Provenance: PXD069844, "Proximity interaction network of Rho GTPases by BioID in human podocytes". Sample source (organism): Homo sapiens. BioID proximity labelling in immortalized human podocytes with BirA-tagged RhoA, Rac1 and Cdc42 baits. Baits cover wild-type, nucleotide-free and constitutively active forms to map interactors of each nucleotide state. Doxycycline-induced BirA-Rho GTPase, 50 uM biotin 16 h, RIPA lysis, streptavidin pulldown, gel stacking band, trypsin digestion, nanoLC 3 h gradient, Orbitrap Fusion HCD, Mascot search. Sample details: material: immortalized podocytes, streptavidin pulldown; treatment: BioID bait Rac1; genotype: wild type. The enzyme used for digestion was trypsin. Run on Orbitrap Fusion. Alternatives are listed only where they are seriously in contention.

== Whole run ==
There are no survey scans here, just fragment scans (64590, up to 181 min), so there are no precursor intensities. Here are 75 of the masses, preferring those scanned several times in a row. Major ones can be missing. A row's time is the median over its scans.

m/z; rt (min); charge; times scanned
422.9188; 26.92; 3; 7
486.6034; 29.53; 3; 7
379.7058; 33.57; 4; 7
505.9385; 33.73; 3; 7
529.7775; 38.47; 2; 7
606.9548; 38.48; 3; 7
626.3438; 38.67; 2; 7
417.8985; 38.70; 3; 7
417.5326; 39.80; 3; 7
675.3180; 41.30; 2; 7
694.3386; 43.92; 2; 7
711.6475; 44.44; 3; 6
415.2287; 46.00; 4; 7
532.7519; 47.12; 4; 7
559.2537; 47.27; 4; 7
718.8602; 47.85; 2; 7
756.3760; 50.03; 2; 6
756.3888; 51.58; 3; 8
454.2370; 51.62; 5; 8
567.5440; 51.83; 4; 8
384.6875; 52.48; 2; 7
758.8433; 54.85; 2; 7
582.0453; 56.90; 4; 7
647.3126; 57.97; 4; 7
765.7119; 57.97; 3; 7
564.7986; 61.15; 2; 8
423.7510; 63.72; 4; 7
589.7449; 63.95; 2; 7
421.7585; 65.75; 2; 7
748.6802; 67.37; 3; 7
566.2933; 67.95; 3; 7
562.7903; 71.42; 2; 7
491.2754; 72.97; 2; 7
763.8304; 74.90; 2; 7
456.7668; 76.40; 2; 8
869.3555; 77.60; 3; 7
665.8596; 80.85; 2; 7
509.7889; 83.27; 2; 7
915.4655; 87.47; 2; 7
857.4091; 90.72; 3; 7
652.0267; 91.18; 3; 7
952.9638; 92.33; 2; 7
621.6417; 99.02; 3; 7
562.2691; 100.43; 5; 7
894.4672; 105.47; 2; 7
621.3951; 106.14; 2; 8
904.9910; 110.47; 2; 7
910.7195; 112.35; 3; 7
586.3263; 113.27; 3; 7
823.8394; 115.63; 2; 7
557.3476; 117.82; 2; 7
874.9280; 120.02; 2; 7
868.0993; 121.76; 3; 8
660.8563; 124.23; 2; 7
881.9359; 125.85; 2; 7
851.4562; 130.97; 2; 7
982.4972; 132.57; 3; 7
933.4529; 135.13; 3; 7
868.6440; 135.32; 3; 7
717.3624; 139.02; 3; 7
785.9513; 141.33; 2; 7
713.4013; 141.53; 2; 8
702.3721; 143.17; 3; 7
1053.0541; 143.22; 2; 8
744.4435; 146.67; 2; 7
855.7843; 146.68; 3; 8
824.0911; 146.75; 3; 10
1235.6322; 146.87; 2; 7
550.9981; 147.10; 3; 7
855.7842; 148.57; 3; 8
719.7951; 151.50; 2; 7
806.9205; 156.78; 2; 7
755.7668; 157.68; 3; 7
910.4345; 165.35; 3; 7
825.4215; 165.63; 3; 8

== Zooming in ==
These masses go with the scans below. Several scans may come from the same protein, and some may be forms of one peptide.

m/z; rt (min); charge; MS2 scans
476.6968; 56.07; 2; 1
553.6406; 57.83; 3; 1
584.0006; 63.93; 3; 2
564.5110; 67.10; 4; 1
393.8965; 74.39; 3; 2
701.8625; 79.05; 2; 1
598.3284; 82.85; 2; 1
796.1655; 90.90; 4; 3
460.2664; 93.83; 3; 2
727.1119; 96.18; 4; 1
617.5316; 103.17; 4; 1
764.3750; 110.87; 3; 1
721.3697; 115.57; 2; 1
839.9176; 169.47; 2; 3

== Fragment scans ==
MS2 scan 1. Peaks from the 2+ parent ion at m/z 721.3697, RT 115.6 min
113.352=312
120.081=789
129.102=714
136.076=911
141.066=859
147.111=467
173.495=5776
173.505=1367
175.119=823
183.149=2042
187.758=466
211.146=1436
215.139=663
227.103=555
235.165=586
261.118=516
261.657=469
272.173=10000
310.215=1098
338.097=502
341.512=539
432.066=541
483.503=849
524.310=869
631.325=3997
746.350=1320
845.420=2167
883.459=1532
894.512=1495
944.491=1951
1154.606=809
Labelled peaks: 175.119 is y1 +R, 272.173 is y2 +P, 631.325 is y5 +PFD, 746.350 is y6 +D, 845.420 is y7 +V, 944.491 is y8 +V, 1154.606 is y10 +PI, 141.066 is b2-H2O, 183.149 is PI-CO internal, 211.146 is PI internal, 227.103 is EP internal, 310.215 is PIV internal, 524.310 is PIVVD internal, 120.081 is immonium F
Proposed sequence: GTEPIVVDPFDPR
Confidence in the match: 0.99

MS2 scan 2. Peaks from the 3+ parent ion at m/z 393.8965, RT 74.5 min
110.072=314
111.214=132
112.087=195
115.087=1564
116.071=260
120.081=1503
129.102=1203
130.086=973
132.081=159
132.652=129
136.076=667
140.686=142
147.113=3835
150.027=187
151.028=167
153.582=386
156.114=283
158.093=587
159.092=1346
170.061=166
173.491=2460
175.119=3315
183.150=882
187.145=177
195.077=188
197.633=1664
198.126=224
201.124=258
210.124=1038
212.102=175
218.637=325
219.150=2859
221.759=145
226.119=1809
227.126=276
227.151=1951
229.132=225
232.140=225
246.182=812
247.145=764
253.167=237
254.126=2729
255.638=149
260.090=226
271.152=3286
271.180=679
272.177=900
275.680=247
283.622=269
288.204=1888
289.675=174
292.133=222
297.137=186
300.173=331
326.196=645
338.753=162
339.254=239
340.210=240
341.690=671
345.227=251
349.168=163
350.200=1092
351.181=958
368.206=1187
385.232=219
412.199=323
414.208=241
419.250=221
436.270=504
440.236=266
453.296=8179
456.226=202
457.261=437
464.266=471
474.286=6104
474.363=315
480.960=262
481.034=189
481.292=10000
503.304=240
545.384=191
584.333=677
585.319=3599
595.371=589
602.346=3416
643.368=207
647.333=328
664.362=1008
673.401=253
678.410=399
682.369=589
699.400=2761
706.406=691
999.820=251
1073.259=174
Labelled peaks: 175.119 is y1 +R, 288.204 is y2 +I, 474.286 is y3 +W, 602.346 is y4 +Q, 699.400 is y5 +P, 350.200 is y5++, 271.152 is b2 +NR, 368.206 is b3 +P, 481.292 is b4 +I, 289.675 is b5++ +P, 706.406 is b6 +Q, 158.093 is y1-NH3, 271.180 is y2-NH3, 457.261 is y3-NH3, 229.132 is y3-NH3++, 584.333 is y4-H2O, 585.319 is y4-NH3, 682.369 is y5-NH3, 341.690 is y5-NH3++, 254.126 is b2-NH3, 351.181 is b3-NH3, 464.266 is b4-NH3, 232.140 is b4-H2O++, 340.210 is a3, 453.296 is a4, 678.410 is a6, 198.126 is PQ-CO internal, 226.119 is PQ internal, 272.177 is WI-CO internal, 300.173 is WI internal, 412.199 is PQW internal, 112.087 is immonium R-NH3, 159.092 is immonium W
Proposed sequence: NRPIPQWIR
Confidence in the match: 0.99

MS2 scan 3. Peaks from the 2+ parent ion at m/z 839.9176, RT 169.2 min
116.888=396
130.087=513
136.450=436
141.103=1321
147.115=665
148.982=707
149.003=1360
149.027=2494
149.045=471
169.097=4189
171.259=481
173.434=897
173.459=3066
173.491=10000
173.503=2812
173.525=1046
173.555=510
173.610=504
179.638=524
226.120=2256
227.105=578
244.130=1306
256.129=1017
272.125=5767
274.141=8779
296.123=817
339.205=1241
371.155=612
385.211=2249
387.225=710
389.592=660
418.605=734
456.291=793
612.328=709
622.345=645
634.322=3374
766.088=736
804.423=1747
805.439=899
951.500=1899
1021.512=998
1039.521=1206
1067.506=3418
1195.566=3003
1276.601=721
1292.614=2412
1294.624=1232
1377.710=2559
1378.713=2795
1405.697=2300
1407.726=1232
Labelled peaks: none
Proposed sequence: not identified

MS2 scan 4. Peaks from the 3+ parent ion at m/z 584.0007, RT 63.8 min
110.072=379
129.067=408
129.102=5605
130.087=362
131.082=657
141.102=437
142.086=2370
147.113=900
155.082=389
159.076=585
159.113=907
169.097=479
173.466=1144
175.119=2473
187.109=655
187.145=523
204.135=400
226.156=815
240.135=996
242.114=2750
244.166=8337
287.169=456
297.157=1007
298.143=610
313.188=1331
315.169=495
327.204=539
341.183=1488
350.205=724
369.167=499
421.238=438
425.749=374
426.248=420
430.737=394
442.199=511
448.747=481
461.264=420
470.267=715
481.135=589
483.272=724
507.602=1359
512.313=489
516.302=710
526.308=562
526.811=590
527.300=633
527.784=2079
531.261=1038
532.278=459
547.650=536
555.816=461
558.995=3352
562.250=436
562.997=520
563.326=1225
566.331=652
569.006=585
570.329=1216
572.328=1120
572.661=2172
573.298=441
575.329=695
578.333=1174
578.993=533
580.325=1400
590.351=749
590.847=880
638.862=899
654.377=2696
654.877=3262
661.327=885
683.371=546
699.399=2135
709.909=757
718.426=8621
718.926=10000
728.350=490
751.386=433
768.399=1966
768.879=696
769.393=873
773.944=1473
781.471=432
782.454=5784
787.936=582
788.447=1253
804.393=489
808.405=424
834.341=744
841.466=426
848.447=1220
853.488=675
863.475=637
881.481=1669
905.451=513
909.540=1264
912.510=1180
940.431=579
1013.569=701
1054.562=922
Against scan 2, the neutral mass is about 570.31 Da heavier. Shared peaks include that scan's y1, y5 and y5++. Moved by the same mass: scan 2's b2 to 841.466 (b6 here).
Labelled peaks: 175.119 is y1 +R, 699.399 is y5, 350.205 is y5++, 909.540 is y7 +PI, 590.351 is y9++ +NR, 654.377 is y10++ +Q, 718.426 is y11++ +K, 782.454 is y12++ +Q, 315.169 is b2 +K(cm)Q, 841.466 is b6, 421.238 is b6++, 526.308 is b8++ +PI, 638.862 is b10++ +PQ, 788.447 is b12++ +WI, 709.909 is y11-NH3++, 773.944 is y12-NH3++, 297.157 is b2-H2O, 298.143 is b2-NH3, 566.331 is b9-NH3++, 159.113 is a1, 287.169 is a2, 578.333 is precursor-NH3+++, 526.811 is b8++ isotope, 654.877 is y10++ isotope, 718.926 is y11++ isotope
Proposed sequence: K(cm)QKQNRPIPQWIR
Confidence in the match: 0.75

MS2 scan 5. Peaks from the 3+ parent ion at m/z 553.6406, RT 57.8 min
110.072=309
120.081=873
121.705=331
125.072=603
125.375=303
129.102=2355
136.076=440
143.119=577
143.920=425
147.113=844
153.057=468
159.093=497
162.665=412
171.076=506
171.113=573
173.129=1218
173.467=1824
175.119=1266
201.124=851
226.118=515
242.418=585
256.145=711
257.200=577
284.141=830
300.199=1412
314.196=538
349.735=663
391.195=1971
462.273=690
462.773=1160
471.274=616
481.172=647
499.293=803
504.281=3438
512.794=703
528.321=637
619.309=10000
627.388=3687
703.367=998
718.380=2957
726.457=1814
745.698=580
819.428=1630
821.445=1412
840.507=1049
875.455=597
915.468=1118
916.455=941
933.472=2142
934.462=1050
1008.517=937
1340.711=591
Labelled peaks: 175.119 is y1 +R, 391.195 is y3 +SE, 504.281 is y4 +I, 619.309 is y5 +D, 718.380 is y6 +V, 819.428 is y7 +T, 933.472 is y8 +N, 257.200 is b2 +KK, 129.102 is b2++, 528.321 is b5 +AEA, 627.388 is b6 +V, 314.196 is b6++, 726.457 is b7 +V, 840.507 is b8 +N, 471.274 is b9++ +T, 915.468 is y8-H2O, 462.273 is b9-H2O++, 143.119 is AV-CO internal, 171.113 is AV internal, 173.129 is TV-CO internal, 201.124 is TV internal
Proposed sequence: KKAEAVVNTVDISER
Confidence in the match: 0.99

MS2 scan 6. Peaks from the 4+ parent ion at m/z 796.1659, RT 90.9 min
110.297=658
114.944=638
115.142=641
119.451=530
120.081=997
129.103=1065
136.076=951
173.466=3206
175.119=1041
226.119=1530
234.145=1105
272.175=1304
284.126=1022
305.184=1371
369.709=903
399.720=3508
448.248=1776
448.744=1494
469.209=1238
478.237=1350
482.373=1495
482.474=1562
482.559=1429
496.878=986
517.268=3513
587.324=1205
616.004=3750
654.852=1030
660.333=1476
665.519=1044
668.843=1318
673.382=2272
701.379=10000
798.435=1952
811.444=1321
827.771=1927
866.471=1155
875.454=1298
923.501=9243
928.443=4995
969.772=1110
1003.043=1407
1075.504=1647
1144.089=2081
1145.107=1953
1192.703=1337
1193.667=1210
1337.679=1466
Labelled peaks: 234.145 is y2 +SK, 305.184 is y3 +A, 517.268 is y5 +PD, 1192.703 is y11, 923.501 is y17++, 616.004 is y17+++, 1144.089 is y22++, 827.771 is y24+++ +PP, 701.379 is b7, 798.435 is b8 +P, 399.720 is b8++, 448.248 is b9++ +P, 668.843 is b14++, 129.103 is y1-H2O, 866.471 is y16-NH3++, 660.333 is b14-NH3++, 673.382 is a7, 226.119 is PQ internal, 284.126 is PAD internal, 469.209 is PQQN(deam) internal, 478.237 is PPPAD internal, 120.081 is immonium F
Proposed sequence: TARPFGAPPPADSAPQQN(deam)GQPLRPLVPDASK
Confidence in the match: 0.80

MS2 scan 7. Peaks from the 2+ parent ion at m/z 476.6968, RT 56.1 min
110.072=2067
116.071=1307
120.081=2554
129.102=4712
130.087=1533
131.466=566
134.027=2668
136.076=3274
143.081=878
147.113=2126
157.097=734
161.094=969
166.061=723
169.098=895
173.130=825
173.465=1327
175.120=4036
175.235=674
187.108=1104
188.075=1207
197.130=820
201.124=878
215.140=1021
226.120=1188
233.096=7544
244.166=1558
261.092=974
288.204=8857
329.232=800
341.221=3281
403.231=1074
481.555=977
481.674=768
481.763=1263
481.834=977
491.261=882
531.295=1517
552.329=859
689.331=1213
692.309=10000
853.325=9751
Labelled peaks: 175.120 is y1 +R, 288.204 is y2 +I, 403.231 is y3 +D, 531.295 is y4 +Q, 692.309 is y5 +C(cm), 853.325 is y6 +C(cm), 261.092 is b2 +VC(cm), 233.096 is a2
Proposed sequence: VC(cm)C(cm)QDIR
Confidence in the match: 0.99

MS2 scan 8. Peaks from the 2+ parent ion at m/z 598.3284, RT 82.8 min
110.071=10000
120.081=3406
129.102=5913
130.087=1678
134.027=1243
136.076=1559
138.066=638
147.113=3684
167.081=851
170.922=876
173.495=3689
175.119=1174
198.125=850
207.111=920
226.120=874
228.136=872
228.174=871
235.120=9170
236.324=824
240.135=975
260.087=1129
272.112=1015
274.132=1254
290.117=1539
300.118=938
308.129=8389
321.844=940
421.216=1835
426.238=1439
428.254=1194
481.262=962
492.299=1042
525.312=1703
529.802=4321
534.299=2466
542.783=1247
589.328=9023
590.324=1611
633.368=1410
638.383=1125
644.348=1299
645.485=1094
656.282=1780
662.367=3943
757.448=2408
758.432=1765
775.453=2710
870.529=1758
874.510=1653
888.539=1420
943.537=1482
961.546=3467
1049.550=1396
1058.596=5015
Labelled peaks: 147.113 is y1 +K, 308.129 is y2 +C(cm), 421.216 is y3 +I, 534.299 is y4 +L, 633.368 is y5 +V, 874.510 is y7 +LQ, 961.546 is y8 +S, 1058.596 is y9 +P, 529.802 is y9++, 235.120 is b2 +HP, 662.367 is b6, 775.453 is b7 +L, 888.539 is b8 +I, 1049.550 is b9 +C(cm), 129.102 is y1-H2O, 130.087 is y1-NH3, 290.117 is y2-H2O, 943.537 is y8-H2O, 644.348 is b6-H2O, 757.448 is b7-H2O, 758.432 is b7-NH3, 870.529 is b8-H2O, 589.328 is precursor-H2O++, 228.136 is QV internal, 426.238 is PSLQ internal, 428.254 is SLQV internal, 110.071 is immonium H
Proposed sequence: HPSLQVLIC(cm)K
Confidence in the match: 0.99

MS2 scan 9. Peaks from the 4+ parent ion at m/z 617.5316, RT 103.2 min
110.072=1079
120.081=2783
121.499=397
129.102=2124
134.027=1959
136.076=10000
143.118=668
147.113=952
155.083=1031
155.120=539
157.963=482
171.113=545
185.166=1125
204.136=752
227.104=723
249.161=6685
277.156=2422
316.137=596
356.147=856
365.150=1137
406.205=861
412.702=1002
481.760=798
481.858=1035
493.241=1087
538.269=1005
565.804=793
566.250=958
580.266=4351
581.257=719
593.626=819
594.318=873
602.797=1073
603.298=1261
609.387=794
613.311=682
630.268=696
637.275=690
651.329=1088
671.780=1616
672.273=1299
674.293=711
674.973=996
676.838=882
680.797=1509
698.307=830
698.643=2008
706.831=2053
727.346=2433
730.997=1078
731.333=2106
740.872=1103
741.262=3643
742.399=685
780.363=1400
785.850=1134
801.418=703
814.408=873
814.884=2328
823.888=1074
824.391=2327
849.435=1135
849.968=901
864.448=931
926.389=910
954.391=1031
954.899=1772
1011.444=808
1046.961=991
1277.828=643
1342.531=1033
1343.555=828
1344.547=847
Labelled peaks: 147.113 is y1 +K, 204.136 is y2 +G, 365.150 is y3 +C(cm), 741.262 is y6 +C(cm)SQ, 1342.531 is y11, 671.780 is y11++, 954.391 is y16++, 674.293 is y17+++ +L, 730.997 is y19+++ +VA, 277.156 is b2 +YL, 740.872 is b13++, 814.408 is b14++ +F, 129.102 is y1-H2O, 249.161 is a2, 356.147 is PEE internal, 110.072 is immonium H, 120.081 is immonium F, 136.076 is immonium Y, 731.333 is y19+++ isotope, 954.899 is y16++ isotope
Proposed sequence: YLVALGHAYHPEEFVC(cm)SQC(cm)GK
Confidence in the match: 0.99

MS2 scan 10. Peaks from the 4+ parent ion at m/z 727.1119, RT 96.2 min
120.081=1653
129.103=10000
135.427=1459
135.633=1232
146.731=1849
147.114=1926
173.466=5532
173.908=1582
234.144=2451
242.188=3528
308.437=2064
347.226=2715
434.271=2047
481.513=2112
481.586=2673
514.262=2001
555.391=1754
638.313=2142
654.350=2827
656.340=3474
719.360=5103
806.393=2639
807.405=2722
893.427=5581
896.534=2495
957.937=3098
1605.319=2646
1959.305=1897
Labelled peaks: 147.114 is y1 +K, 234.144 is y2 +S, 347.226 is y3 +L, 719.360 is y7, 806.393 is y8 +S, 893.427 is y9 +S, 242.188 is b2 +IK, 129.103 is y1-H2O, 654.350 is PVTENL internal, 120.081 is immonium F
Proposed sequence: IKPVTENLVLSSHTGFC(cm)QSSGDEALSK
Confidence in the match: 0.90

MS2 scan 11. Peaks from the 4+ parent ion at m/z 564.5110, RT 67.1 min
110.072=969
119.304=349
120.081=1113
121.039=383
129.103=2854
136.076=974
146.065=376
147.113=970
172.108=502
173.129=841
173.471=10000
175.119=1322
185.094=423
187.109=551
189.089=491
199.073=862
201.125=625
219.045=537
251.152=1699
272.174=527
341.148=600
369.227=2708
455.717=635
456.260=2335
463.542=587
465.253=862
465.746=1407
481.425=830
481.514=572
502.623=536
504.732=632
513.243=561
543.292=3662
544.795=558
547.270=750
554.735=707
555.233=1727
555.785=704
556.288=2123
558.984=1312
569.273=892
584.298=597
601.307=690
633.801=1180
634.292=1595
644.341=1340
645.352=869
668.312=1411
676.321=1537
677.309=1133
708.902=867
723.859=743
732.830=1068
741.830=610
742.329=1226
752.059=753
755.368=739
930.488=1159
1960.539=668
Labelled peaks: 175.119 is y1 +R, 272.174 is y2 +P, 369.227 is y3 +P, 456.260 is y4 +S, 543.292 is y5 +S, 644.341 is y6 +T, 251.152 is b2 +LH, 513.243 is b4 +DF, 569.273 is b10++, 633.801 is b11++ +E, 677.309 is b12++ +S, 741.830 is b13++ +E, 755.368 is y7-H2O, 668.312 is b12-H2O++, 732.830 is b13-H2O++, 110.072 is immonium H, 120.081 is immonium F
Proposed sequence: LHDFLAHSSEESEETSSPPR
Confidence in the match: 0.99

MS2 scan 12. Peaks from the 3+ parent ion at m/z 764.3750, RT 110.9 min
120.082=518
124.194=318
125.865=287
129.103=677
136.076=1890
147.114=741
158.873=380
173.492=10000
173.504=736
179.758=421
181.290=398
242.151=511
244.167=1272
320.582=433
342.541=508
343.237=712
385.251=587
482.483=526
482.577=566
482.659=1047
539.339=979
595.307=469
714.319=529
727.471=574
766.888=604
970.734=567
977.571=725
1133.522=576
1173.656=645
Labelled peaks: 147.114 is y1 +K, 244.167 is y2 +P, 343.237 is y3 +V, 727.471 is y7, 977.571 is y9 +SY, 129.103 is y1-H2O, 136.076 is immonium Y
Proposed sequence: KLDDSC(cm)SGSVTYSYSALIVPK
Confidence in the match: 0.90

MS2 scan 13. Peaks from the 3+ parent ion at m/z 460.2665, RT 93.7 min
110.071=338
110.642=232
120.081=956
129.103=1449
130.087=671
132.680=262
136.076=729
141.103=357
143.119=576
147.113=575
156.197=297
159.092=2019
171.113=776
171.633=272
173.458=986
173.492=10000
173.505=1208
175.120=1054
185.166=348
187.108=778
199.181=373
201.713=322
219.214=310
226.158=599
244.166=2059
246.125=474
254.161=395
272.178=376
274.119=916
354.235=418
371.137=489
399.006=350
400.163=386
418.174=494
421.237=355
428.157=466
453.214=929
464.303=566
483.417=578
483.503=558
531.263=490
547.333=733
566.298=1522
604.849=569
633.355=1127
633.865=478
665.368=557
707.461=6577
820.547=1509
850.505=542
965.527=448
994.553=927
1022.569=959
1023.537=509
Labelled peaks: 147.113 is y1 +K, 244.166 is y2 +P, 707.461 is y6, 354.235 is y6++, 820.547 is y7 +L, 547.333 is y9++ +SW, 604.849 is y10++ +D, 633.355 is y11++ +G, 171.113 is b2 +LG, 129.103 is y1-H2O, 130.087 is y1-NH3, 226.158 is y2-H2O, 143.119 is a2, 464.303 is LPRP internal, 159.092 is immonium W
Proposed sequence: LGDSWLPRPIPK
Confidence in the match: 0.99

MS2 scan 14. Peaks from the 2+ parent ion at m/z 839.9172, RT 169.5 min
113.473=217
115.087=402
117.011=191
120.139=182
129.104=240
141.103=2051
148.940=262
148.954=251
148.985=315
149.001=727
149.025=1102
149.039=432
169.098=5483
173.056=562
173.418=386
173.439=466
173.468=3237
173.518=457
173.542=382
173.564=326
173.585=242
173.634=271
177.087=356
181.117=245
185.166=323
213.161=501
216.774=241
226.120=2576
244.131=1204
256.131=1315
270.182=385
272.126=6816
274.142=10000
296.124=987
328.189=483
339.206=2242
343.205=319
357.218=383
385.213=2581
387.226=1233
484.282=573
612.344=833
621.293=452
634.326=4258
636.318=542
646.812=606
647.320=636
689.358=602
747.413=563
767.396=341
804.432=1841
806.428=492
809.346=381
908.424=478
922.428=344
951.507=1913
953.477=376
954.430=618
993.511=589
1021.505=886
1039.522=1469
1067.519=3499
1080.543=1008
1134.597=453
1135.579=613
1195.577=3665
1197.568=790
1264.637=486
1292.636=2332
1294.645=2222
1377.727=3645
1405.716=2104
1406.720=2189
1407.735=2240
Labelled peaks: none
Proposed sequence: no peptide assigned

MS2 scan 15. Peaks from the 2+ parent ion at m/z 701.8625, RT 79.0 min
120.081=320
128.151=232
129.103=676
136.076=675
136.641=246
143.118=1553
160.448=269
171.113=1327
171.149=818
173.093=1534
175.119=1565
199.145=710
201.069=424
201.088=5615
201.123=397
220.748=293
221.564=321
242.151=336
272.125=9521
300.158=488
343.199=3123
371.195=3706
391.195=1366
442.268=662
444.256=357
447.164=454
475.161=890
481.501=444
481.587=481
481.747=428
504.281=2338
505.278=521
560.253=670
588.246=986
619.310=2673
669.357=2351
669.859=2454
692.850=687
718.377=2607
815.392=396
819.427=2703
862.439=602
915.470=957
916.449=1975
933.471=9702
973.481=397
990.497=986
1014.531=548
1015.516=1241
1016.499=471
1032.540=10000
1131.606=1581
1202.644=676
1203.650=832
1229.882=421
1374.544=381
Relative to scan 5, this peptide measures about 256.19 Da lighter. The peaks in common include that scan's y1, y3, y4, y5, y6, y7 and y8. Moved by the same mass: that scan's b5 to 272.125 (b3 here), b6 to 371.195 (b4 here).
Labelled peaks: 175.119 is y1 +R, 391.195 is y3 +SE, 504.281 is y4 +I, 619.310 is y5 +D, 718.377 is y6 +V, 819.427 is y7 +T, 933.471 is y8 +N, 1032.540 is y9 +V, 1131.606 is y10 +V, 1202.644 is y11 +A, 201.088 is b2 +AE, 272.125 is b3 +A, 371.195 is b4 +V, 916.449 is y8-NH3, 1014.531 is y9-H2O, 1015.516 is y9-NH3, 173.093 is a2, 343.199 is a4, 143.118 is AV-CO internal, 171.113 is AV internal, 171.149 is VV-CO internal, 199.145 is VV internal, 201.123 is TV internal, 300.158 is EAV internal, 1203.650 is y11 isotope
Proposed sequence: AEAVVNTVDISER
Confidence in the match: 0.99

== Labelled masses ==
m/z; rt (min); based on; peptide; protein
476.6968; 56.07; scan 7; VC(cm)C(cm)QDIR; FTSJ3
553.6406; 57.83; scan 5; KKAEAVVNTVDISER; FTSJ3
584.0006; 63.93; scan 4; K(cm)QKQNRPIPQWIR (uncertain); RPL39 (or a close relative), if the peptide is right
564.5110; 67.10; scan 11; LHDFLAHSSEESEETSSPPR; ATRX
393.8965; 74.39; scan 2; NRPIPQWIR; RPL39 (or a close relative)
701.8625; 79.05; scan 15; AEAVVNTVDISER; FTSJ3
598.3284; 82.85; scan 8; HPSLQVLIC(cm)K; ATRX
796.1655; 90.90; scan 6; TARPFGAPPPADSAPQQN(deam)GQPLRPLVPDASK (uncertain); PDLIM7, if the peptide is right
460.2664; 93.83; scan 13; LGDSWLPRPIPK; CBL
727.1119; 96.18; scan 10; IKPVTENLVLSSHTGFC(cm)QSSGDEALSK; ATRX
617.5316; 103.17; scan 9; YLVALGHAYHPEEFVC(cm)SQC(cm)GK; PDLIM7
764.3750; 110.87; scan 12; KLDDSC(cm)SGSVTYSYSALIVPK; ATRX
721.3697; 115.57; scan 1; GTEPIVVDPFDPR; CBL
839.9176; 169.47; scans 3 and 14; unknown; -

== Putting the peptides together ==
- Scans 1 and 13: 2 peptides of E3 ubiquitin-protein ligase CBL (CBL, P22681). These scans cover residues 425-437 and 586-597 of its 906 residues.
- Scans 5, 7 and 15: 3 peptides of pre-rRNA 2'-O-ribose RNA methyltransferase FTSJ3 (FTSJ3, Q8IY81). These scans cover residues 292-298 and 762-776 of its 847 residues.
- Scans 8, 10, 11 and 12: 4 peptides of Transcriptional regulator ATRX (ATRX, P46100). These scans cover residues 18-37, 189-198, 330-350 and 1226-1252 of its 2492 residues.